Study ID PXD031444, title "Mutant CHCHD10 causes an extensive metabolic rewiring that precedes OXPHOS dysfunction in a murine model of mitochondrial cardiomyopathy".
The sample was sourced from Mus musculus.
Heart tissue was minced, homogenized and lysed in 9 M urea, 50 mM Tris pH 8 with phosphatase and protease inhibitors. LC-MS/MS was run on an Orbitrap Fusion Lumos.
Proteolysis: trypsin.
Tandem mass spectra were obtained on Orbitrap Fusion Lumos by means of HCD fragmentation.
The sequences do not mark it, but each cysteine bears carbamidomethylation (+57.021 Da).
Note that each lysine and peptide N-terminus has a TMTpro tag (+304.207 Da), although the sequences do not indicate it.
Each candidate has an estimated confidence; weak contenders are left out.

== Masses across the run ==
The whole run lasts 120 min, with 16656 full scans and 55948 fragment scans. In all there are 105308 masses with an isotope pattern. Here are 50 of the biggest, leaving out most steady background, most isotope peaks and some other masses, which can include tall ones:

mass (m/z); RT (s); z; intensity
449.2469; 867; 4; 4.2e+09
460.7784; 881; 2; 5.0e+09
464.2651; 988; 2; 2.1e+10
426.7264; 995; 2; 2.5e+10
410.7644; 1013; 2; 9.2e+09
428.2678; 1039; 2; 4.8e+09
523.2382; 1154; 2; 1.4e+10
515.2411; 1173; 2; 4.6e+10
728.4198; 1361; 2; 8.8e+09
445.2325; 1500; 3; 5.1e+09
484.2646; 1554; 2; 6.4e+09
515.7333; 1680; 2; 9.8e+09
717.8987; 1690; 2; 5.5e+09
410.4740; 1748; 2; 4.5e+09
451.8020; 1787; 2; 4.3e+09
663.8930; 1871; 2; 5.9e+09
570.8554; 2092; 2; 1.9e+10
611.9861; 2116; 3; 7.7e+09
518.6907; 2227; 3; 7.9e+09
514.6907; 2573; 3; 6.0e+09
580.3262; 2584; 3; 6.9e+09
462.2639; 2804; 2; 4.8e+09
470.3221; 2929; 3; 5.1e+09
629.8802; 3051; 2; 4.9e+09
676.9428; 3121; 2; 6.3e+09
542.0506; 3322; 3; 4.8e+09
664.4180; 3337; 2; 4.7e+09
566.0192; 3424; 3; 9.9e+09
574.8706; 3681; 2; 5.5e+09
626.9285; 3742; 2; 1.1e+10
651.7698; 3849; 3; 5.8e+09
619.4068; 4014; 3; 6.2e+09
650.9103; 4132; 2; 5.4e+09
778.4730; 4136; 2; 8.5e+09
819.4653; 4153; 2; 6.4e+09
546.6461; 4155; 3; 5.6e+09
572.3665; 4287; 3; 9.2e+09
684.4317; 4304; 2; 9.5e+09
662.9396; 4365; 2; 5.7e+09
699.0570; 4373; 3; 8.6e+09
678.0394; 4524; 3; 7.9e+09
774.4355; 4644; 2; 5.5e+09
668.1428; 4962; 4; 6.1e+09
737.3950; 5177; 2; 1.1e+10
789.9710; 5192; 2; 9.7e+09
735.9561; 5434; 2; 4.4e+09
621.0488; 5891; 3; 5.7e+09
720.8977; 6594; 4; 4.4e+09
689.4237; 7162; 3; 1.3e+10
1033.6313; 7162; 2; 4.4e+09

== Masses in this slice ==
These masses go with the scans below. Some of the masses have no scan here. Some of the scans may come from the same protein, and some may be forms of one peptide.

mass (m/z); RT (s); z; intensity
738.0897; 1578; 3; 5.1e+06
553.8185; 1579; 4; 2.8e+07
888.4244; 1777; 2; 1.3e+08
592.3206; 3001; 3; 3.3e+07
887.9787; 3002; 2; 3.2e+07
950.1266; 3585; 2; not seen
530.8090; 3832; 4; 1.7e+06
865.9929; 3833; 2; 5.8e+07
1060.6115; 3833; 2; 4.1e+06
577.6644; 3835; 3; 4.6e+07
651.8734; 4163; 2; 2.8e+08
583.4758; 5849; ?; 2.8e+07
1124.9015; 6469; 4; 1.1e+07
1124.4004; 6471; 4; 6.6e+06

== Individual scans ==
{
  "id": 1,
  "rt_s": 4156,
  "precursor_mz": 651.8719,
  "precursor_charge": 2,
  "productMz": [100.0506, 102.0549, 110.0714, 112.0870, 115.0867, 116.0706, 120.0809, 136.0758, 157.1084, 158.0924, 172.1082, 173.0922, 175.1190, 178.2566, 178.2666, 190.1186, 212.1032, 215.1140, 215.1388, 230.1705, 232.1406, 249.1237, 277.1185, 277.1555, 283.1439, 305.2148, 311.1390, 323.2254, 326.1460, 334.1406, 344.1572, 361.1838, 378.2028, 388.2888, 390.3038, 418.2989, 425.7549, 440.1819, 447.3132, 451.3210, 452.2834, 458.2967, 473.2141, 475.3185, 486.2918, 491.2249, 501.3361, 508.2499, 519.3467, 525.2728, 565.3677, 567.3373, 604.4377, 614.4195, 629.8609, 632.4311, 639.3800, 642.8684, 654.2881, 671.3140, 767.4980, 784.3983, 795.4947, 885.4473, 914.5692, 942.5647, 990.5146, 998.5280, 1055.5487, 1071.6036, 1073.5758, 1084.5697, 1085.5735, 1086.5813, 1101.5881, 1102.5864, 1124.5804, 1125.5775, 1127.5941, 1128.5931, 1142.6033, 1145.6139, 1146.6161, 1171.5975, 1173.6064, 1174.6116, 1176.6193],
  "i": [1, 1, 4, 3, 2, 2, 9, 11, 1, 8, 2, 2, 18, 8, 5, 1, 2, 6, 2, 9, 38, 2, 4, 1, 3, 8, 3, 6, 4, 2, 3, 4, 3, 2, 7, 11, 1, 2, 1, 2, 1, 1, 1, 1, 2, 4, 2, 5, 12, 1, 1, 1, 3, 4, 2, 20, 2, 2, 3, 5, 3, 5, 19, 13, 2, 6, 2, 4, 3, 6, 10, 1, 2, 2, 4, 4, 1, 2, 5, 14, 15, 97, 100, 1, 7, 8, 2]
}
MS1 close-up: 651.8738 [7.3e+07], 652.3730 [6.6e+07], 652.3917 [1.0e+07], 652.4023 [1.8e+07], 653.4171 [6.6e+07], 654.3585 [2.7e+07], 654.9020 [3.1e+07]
Matched peaks: y1 (175.1190) | y2 (232.1406) | y3 (361.1838) | y4 (508.2499) | y5 (671.3140) | y6 (784.3983) | y7 (885.4473) | b1 (418.2989) | b2 (519.3467) | b3 (632.4311) | b4 (795.4947) | b5 (942.5647) | b6 (1071.6036) | y1-H2O (157.1084) | y1-NH3 (158.0924) | y2-NH3 (215.1140) | y3-NH3 (344.1572) | y4-NH3 (491.2249) | y5-NH3 (654.2881) | b2-H2O (501.3361) | b3-H2O (614.4195) | a1 (390.3038) | a3 (604.4377) | a4 (767.4980) | a5 (914.5692) | precursor-H2O++ (642.8684) | int. FEG (334.1406) | int. TLY (378.2028) | int. YFE (440.1819) | int. TLYF (525.2728) | immonium E (102.0549) | immonium R-NH3 (112.0870) | immonium F (120.0809) | immonium Y (136.0758) | whole tag (305.2148)
Candidates:
  LTLYFEGR: 99%

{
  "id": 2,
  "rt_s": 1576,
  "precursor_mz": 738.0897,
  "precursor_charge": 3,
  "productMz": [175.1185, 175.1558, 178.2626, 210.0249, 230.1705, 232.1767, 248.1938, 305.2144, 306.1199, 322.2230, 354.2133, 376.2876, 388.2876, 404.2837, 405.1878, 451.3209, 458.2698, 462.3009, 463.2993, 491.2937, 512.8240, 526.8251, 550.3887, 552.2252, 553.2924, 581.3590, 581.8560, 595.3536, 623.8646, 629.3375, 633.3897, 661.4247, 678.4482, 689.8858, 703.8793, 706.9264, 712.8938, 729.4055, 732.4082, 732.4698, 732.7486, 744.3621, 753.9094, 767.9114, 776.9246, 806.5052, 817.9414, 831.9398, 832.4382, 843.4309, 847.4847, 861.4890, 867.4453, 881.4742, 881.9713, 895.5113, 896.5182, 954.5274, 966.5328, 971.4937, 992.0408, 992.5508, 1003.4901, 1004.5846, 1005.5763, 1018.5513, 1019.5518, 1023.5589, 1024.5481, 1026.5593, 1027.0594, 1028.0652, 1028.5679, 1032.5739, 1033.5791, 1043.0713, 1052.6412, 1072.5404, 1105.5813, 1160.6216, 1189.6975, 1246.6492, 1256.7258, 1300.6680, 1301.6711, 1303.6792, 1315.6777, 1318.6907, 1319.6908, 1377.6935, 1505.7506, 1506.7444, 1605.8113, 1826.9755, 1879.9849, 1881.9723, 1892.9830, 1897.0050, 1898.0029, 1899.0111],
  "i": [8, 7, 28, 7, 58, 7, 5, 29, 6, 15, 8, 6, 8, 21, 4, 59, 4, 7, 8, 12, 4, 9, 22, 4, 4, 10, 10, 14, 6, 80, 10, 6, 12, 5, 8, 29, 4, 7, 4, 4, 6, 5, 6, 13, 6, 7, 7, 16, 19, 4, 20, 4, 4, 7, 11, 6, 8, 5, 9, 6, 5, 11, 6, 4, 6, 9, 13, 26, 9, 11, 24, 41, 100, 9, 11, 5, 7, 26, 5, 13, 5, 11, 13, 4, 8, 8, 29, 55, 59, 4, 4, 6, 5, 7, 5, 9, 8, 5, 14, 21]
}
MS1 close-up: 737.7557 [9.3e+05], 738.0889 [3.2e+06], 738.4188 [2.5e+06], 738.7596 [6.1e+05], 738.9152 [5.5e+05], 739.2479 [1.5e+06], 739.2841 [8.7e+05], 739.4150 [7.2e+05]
Matched peaks: y1 (451.3209) | y2 (550.3887) | y3 (678.4482) | y4 (806.5052) | y5 (966.5328) | y6 (1023.5589) | y7 (1160.6216) | y9++ (861.4890) | b1 (491.2937) | b2++ (462.3009) | b3 (1052.6412) | b3++ (526.8251) | b4 (1189.6975) | b4++ (595.3536) | b5++ (623.8646) | b6++ (703.8793) | b7++ (767.9114) | b8++ (831.9398) | b9++ (881.4742) | y3-NH3 (661.4247) | a1 (463.2993) | precursor-NH3+++ (732.4082) | whole tag (305.2144) | precursor-NH3+++ iso1 (732.7486) | b8++ iso1 (832.4382) | b9++ iso1 (881.9713)
Candidates:
  WKEHGCQQVK: 99%

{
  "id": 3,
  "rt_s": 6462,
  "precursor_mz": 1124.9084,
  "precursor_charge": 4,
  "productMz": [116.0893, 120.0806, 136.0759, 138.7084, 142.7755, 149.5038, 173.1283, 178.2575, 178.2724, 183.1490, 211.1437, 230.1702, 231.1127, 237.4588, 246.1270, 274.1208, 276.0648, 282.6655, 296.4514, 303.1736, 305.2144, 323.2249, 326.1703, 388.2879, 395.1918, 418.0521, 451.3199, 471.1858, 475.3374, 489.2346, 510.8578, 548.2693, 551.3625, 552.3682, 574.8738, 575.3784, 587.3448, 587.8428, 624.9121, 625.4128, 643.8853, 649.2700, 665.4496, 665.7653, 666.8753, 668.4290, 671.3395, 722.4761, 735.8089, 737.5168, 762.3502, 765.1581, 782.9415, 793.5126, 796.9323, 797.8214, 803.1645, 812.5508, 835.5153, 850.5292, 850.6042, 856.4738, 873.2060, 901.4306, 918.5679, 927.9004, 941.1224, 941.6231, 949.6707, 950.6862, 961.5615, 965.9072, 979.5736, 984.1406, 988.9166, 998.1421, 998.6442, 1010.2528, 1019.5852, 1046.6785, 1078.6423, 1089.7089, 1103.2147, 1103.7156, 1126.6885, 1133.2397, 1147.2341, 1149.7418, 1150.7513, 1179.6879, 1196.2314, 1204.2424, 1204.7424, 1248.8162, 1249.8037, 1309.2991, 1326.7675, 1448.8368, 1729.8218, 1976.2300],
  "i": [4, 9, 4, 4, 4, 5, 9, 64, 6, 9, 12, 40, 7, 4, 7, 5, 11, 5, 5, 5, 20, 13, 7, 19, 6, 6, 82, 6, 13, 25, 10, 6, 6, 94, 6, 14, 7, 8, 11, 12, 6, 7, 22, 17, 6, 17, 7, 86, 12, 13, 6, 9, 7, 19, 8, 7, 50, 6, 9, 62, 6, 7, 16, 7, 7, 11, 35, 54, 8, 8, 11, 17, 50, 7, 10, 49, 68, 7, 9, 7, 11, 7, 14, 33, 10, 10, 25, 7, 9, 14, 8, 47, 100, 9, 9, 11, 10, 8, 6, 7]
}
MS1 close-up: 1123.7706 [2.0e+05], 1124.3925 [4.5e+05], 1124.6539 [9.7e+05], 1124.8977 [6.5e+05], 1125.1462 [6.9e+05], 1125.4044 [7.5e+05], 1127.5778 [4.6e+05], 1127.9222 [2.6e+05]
Matched peaks: y1 (451.3199) | y2 (552.3682) | y3 (665.4496) | y4 (722.4761) | y5 (793.5126) | y6 (850.5292) | y7 (979.5736) | y8 (1078.6423) | y9 (1179.6879) | y10 (1326.7675) | b1 (737.5168) | b2 (850.6042) | b3 (949.6707) | b3++ (475.3374) | b4++ (510.8578) | b5 (1149.7418) | b5++ (575.3784) | b6 (1248.8162) | b6++ (624.9121) | b7++ (668.4290) | b9++ (941.1224) | b10++ (998.1421) | b10+++ (665.7653) | b11++ (1046.6785) | b12++ (1103.2147) | b12+++ (735.8089) | b14++ (1204.2424) | b14+++ (803.1645) | b15+++ (835.5153) | b16++ (1309.2991) | b16+++ (873.2060) | b18+++ (965.9072) | y7-H2O (961.5615) | int. PL-CO (183.1490) | int. PL (211.1437) | int. CI-CO (246.1270) | int. CI (274.1208) | int. DC (276.0648) | int. DPL (326.1703) | int. DPLY (489.2346) | int. PLYDC (649.2700) | int. PLYDCI (762.3502) | immonium F (120.0806) | immonium Y (136.0759) | whole tag (305.2144) | b6++ iso1 (625.4128) | b9++ iso1 (941.6231) | b10++ iso1 (998.6442) | b12++ iso1 (1103.7156) | b5 iso1 (1150.7513) | b14++ iso1 (1204.7424)
Candidates:
  KLVAEVSLKNPLSDPLYDCIFTVEGAGLTK via the M+2 peak: 90%

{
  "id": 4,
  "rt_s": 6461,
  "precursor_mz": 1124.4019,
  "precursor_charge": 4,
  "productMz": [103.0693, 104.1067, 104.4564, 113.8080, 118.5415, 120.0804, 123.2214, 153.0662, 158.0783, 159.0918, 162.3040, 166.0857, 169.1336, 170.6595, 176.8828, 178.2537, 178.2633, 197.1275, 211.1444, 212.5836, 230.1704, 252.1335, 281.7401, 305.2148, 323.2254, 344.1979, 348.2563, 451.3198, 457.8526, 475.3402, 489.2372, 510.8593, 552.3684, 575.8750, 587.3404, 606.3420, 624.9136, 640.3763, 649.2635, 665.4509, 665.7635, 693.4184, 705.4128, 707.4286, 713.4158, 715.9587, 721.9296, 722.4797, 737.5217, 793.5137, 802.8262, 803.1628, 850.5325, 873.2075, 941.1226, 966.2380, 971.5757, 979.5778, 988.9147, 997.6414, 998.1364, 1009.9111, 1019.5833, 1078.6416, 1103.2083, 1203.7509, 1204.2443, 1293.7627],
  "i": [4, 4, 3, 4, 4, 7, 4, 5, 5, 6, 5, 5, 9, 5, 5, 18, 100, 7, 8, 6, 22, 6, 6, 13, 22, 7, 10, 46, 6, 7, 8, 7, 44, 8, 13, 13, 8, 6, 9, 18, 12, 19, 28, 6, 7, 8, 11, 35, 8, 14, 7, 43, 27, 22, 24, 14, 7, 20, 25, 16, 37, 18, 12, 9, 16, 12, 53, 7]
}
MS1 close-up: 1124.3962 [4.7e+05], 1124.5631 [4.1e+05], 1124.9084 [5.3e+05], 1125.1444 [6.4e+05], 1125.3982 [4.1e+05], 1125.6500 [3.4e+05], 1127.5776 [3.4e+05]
Matched peaks: y1 (451.3198) | y2 (552.3684) | y3 (665.4509) | y4 (722.4797) | y5 (793.5137) | y6 (850.5325) | y7 (979.5778) | y8 (1078.6416) | b1 (737.5217) | b3++ (475.3402) | b4++ (510.8593) | b6++ (624.9136) | b9++ (941.1226) | b10++ (998.1364) | b10+++ (665.7635) | b12++ (1103.2083) | b14++ (1204.2443) | b14+++ (803.1628) | b16+++ (873.2075) | b8-H2O++ (715.9587) | int. PL (211.1444) | int. DPLY (489.2372) | int. PLYDC (649.2635) | immonium F (120.0804) | whole tag (305.2148)
Candidates:
  KLVAEVSLKNPLSDPLYDCIFTVEGAGLTK: 99%

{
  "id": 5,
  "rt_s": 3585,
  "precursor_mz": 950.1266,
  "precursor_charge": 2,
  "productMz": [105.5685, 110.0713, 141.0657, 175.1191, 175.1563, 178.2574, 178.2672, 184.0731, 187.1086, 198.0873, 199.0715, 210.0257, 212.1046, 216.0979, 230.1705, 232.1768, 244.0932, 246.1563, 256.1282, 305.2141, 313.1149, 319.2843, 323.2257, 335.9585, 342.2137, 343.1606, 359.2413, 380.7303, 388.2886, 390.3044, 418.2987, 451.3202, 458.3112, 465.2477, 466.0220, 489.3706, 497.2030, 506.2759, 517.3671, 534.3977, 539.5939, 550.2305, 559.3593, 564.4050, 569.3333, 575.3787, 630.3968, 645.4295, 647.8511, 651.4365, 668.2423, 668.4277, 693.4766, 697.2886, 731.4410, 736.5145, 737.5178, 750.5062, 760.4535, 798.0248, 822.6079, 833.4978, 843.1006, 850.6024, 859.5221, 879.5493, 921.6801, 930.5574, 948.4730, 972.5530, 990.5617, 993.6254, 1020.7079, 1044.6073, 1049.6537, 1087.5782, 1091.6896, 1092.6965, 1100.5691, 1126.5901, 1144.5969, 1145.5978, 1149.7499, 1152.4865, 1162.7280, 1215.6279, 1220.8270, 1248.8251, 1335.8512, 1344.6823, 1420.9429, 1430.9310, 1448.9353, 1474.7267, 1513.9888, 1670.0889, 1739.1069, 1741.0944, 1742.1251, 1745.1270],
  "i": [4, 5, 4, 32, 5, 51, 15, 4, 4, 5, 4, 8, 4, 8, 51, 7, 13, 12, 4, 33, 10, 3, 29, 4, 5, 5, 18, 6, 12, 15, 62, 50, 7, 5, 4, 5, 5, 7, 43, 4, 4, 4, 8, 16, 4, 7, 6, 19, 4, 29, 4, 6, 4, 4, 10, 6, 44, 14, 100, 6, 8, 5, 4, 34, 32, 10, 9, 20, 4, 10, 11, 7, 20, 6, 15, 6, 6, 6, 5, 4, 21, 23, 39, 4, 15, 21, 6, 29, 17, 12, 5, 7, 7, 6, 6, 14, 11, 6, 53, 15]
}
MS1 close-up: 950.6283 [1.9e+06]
Matched peaks: y1 (451.3202) | y2 (564.4050) | y3 (651.4365) | y4 (750.5062) | y5 (879.5493) | y7 (1049.6537) | y8 (1162.7280) | b1 (737.5178) | b2 (850.6024) | b4 (1020.7079) | b5 (1149.7499) | b5++ (575.3787) | b6 (1248.8251) | b7 (1335.8512) | b7++ (668.4277) | b8 (1448.9353) | b8-H2O (1430.9310) | a2 (822.6079) | a3 (921.6801) | a6 (1220.8270) | a8 (1420.9429) | whole tag (305.2141)
Candidates:
  KLVAEVSLK: 99%

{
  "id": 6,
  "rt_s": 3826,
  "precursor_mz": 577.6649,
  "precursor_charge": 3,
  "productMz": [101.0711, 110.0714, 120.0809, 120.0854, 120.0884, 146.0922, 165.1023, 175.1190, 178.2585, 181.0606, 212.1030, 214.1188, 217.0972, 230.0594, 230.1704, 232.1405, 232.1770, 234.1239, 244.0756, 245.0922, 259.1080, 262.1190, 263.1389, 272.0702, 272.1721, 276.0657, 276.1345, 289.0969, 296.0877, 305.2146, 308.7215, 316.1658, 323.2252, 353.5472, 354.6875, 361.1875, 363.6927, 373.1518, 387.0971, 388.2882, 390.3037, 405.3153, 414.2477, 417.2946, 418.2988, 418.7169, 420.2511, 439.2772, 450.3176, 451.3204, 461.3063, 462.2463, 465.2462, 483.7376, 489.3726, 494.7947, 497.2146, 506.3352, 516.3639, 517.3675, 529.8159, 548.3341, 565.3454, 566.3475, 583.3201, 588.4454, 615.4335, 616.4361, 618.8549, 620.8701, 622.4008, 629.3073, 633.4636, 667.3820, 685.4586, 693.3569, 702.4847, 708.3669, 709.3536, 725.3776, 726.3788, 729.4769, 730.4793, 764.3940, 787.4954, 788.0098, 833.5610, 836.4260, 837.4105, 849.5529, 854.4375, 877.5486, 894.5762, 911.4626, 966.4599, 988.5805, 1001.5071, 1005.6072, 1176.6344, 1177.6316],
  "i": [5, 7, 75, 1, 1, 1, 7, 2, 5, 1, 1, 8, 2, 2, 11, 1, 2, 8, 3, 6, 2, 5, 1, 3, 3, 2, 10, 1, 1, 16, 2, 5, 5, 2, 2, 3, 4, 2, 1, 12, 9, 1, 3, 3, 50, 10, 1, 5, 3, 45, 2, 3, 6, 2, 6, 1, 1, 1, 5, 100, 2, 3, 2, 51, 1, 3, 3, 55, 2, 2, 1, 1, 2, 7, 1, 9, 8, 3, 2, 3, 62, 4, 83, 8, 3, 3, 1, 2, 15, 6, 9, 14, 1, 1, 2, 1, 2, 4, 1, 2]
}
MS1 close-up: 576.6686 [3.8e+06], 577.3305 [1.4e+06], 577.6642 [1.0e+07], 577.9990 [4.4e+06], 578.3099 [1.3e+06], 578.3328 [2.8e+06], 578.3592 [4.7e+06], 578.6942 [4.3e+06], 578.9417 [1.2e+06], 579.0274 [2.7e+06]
Matched peaks: y1 (451.3204) | y2 (566.3475) | y3 (726.3788) | y3++ (363.6927) | y4 (854.4375) | y5 (1001.5071) | b1 (418.2988) | b2 (517.3675) | b3 (616.4361) | b4 (730.4793) | b5 (877.5486) | b6 (1005.6072) | y2-H2O (548.3341) | y3-H2O (708.3669) | y3-NH3 (709.3536) | y3-H2O++ (354.6875) | y4-H2O (836.4260) | y4-NH3 (837.4105) | y4-H2O++ (418.7169) | b6-NH3 (988.5805) | a1 (390.3037) | a2 (489.3726) | a3 (588.4454) | a4 (702.4847) | a5 (849.5529) | int. VN (214.1188) | int. NF-CO (234.1239) | int. NF (262.1190) | int. CD (276.0657) | int. FQ (276.1345) | int. QC (289.0969) | int. VNF (361.1875) | immonium Q (101.0711) | immonium F (120.0809) | whole tag (305.2146)
Candidates:
  LVVNFQCDK: 99%

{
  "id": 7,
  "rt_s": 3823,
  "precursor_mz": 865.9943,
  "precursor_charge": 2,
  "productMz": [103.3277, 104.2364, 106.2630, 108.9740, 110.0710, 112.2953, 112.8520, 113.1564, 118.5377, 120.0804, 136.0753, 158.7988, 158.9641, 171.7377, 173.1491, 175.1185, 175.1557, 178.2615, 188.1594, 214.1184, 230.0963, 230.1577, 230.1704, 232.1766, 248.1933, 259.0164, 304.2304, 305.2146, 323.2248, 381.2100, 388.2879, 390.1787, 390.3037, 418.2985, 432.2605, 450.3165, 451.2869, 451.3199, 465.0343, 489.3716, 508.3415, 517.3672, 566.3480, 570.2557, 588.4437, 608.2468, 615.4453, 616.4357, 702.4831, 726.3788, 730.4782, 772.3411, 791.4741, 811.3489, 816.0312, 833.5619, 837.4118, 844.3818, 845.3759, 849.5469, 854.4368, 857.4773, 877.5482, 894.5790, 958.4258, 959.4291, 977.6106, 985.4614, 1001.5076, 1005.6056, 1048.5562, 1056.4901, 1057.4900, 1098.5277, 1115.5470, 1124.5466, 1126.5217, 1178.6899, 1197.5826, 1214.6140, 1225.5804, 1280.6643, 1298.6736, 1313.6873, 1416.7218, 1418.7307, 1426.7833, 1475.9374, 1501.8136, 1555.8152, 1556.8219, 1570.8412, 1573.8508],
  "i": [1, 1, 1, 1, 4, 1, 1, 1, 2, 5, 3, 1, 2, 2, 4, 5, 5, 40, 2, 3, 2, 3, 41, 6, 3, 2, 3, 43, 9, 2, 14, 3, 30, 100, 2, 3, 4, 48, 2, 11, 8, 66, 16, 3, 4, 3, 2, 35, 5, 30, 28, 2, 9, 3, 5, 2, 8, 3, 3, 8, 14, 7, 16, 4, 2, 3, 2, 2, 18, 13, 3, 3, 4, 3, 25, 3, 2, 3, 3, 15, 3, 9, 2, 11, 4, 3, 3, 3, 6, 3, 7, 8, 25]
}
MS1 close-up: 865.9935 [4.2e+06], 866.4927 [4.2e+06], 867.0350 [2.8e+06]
The same neutral mass as scan 6, in a different charge state and at about the same time. The peaks in common include that scan's b4, b5, b6, y1, y2, y3, y4 and y5.
Matched peaks: y1 (451.3199) | y2 (566.3480) | y3 (726.3788) | y4 (854.4368) | y5 (1001.5076) | y6 (1115.5470) | y7 (1214.6140) | y8 (1313.6873) | b1 (418.2985) | b2 (517.3672) | b3 (616.4357) | b4 (730.4782) | b5 (877.5482) | b6 (1005.6056) | b8 (1280.6643) | y4-NH3 (837.4118) | y6-NH3 (1098.5277) | y7-NH3 (1197.5826) | a1 (390.3037) | a2 (489.3716) | a3 (588.4437) | a4 (702.4831) | a5 (849.5469) | a6 (977.6106) | precursor-NH3++ (857.4773) | int. VN (214.1184) | int. NFQ (390.1787) | immonium F (120.0804) | whole tag (305.2146)
Candidates:
  LVVNFQCDK: 99%

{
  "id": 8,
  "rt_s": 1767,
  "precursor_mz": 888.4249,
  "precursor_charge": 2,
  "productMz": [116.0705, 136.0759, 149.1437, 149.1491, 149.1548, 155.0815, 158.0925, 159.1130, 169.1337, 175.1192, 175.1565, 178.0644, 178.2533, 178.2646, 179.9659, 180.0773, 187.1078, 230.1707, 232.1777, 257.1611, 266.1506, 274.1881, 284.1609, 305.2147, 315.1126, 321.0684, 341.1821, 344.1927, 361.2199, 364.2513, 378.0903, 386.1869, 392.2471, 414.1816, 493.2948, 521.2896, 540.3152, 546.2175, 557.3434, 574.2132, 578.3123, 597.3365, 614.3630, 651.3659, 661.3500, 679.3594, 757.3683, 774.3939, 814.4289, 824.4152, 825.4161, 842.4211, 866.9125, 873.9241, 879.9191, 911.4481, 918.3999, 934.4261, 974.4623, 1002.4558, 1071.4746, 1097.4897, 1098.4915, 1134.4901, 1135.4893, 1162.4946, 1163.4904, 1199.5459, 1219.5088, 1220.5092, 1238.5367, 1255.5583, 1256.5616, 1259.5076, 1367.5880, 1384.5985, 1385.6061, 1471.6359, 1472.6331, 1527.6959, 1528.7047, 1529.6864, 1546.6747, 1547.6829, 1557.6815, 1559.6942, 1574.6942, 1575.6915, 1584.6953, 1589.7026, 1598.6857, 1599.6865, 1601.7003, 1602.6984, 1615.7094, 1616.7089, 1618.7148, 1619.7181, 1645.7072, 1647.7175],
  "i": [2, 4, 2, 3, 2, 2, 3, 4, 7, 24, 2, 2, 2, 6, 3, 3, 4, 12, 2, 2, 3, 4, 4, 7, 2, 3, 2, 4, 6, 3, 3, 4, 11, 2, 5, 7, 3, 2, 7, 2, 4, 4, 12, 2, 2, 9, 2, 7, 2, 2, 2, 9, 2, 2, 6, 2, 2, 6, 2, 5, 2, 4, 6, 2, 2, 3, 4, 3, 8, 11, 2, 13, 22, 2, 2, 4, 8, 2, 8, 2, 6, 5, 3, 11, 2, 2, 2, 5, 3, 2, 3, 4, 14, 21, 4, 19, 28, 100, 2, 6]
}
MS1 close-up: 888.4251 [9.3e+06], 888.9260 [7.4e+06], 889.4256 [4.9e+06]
Matched peaks: y1 (175.1192) | y2 (274.1881) | y3 (361.2199) | y5 (557.3434) | y6 (614.3630) | y7 (774.3939) | y8 (934.4261) | y9 (1097.4897) | y11 (1255.5583) | y12 (1384.5985) | b1 (392.2471) | b2 (521.2896) | b3 (578.3123) | b4 (679.3594) | b5 (842.4211) | b6 (1002.4558) | b7 (1162.4946) | b8 (1219.5088) | y1-NH3 (158.0925) | y2-NH3 (257.1611) | y3-NH3 (344.1927) | y5-NH3 (540.3152) | y6-NH3 (597.3365) | y7-NH3 (757.3683) | y11-NH3 (1238.5367) | b4-H2O (661.3500) | b5-H2O (824.4152) | a1 (364.2513) | a2 (493.2948) | a4 (651.3659) | a5 (814.4289) | a6 (974.4623) | a7 (1134.4901) | precursor-NH3++ (879.9191) | int. PVS-H2O (266.1506) | int. PVS (284.1609) | int. CGP (315.1126) | int. GPVS (341.1821) | int. CCG (378.0903) | int. CGPV (414.1816) | immonium Y (136.0759) | whole tag (305.2147) | b7 iso1 (1163.4904) | b8 iso1 (1220.5092)
Candidates:
  SEGTYCCGPVSVR: 99%

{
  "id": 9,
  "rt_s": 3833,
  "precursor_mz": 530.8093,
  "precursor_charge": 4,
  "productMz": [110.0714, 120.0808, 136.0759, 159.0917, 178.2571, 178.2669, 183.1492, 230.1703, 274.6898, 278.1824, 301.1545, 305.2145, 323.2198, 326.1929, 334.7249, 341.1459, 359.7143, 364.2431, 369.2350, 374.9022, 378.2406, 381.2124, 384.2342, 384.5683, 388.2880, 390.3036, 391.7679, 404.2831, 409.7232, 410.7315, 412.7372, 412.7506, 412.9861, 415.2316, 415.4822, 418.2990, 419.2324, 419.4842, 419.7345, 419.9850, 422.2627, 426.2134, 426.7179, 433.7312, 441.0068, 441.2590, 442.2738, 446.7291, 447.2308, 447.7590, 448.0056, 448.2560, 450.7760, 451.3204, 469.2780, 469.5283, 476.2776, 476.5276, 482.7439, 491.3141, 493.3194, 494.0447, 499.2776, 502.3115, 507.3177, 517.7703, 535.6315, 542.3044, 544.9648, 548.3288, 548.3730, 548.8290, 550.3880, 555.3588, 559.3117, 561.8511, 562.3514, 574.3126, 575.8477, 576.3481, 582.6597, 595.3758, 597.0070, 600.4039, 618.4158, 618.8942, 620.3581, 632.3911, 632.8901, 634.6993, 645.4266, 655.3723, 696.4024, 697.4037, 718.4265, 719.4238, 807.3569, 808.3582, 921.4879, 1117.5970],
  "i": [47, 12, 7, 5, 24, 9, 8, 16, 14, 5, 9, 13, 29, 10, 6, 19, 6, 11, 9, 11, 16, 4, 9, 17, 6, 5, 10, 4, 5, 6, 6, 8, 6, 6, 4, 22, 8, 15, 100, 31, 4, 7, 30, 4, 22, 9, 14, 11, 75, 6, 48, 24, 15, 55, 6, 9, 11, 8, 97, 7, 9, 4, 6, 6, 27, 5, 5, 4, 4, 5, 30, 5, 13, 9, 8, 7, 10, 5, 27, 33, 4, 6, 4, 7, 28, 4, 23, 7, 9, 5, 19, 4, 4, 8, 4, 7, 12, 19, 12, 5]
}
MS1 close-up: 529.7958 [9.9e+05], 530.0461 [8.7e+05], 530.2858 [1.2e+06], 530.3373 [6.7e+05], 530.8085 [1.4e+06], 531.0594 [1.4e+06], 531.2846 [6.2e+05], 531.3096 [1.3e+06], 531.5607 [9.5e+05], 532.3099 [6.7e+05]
Matched peaks: y1 (451.3204) | y2 (550.3880) | y7++ (502.3115) | b2 (491.3141) | b3 (620.3581) | b4 (719.4238) | b6 (921.4879) | b8 (1117.5970) | whole tag (305.2145)
Candidates:
  SVEVSDPVPAGDLVK: 90%

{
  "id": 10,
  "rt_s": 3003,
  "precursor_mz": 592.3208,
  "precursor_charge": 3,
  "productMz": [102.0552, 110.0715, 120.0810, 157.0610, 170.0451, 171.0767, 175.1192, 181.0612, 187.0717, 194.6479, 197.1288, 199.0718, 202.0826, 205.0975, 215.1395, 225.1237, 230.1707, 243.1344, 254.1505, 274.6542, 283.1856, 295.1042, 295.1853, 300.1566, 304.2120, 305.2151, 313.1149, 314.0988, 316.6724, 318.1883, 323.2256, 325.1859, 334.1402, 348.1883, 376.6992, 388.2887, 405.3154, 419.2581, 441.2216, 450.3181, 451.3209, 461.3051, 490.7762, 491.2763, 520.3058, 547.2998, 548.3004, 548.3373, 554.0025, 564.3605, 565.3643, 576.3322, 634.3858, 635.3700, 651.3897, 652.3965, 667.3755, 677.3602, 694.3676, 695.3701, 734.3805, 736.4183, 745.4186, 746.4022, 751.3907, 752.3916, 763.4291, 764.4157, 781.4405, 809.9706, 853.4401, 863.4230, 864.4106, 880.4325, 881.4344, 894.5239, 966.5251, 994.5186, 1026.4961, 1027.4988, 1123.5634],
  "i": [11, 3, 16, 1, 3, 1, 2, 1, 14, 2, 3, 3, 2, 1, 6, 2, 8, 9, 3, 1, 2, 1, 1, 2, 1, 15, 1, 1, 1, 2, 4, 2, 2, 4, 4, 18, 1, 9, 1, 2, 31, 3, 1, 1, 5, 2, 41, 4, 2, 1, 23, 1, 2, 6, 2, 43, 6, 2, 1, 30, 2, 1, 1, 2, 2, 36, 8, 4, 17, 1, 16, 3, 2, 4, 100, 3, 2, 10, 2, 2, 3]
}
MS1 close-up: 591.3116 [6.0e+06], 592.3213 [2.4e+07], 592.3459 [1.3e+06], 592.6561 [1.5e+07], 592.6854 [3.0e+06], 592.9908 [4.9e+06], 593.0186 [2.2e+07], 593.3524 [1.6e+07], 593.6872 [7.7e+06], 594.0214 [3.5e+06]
Matched peaks: y1 (451.3209) | y2 (565.3643) | y2++ (283.1856) | y3 (652.3965) | y4 (781.4405) | y5 (894.5239) | b1 (419.2581) | b2 (548.3004) | b3 (695.3701) | b4 (752.3916) | b5 (881.4344) | b6 (994.5186) | b7 (1123.5634) | y2-NH3 (548.3373) | y3-H2O (634.3858) | y3-NH3 (635.3700) | y3-NH3++ (318.1883) | y4-H2O (763.4291) | y4-NH3 (764.4157) | b3-H2O (677.3602) | b4-H2O (734.3805) | b5-H2O (863.4230) | b5-NH3 (864.4106) | a2 (520.3058) | a3 (667.3755) | a5 (853.4401) | a6 (966.5251) | int. GE (187.0717) | int. SN (202.0826) | int. FG (205.0975) | int. EL-CO (215.1395) | int. EL-H2O (225.1237) | int. EL (243.1344) | int. GEL (300.1566) | int. EFG (334.1402) | immonium E (102.0552) | immonium F (120.0810) | whole tag (305.2151)
Candidates:
  NEFGELESNK: 99%

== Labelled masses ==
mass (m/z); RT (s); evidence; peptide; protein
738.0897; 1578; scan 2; WKEHGCQQVK; Tgm2
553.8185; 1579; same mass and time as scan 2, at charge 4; WKEHGCQQVK; Tgm2
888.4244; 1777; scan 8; SEGTYCCGPVSVR; Tgm2
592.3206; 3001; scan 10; NEFGELESNK; Tgm2
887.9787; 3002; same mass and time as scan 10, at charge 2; NEFGELESNK; Tgm2
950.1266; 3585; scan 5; KLVAEVSLK; Tgm2
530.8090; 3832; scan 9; SVEVSDPVPAGDLVK; Tgm2
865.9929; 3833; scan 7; LVVNFQCDK; Tgm2
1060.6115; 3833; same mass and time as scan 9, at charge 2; SVEVSDPVPAGDLVK; Tgm2
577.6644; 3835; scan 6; LVVNFQCDK; Tgm2
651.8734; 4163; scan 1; LTLYFEGR; Tgm2
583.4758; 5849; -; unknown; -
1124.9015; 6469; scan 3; KLVAEVSLKNPLSDPLYDCIFTVEGAGLTK via the M+2 peak; Tgm2
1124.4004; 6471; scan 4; KLVAEVSLKNPLSDPLYDCIFTVEGAGLTK; Tgm2

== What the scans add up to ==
- Scans 1, 2, 3, 4, 5, 6, 7, 8, 9 and 10: 8 peptides of Protein-glutamine gamma-glutamyltransferase 2 (Tgm2, P21981). These scans cover residues 41-48, 264-273, 318-327, 365-377, 601-630, 634-648 and 663-671 of its 686 residues.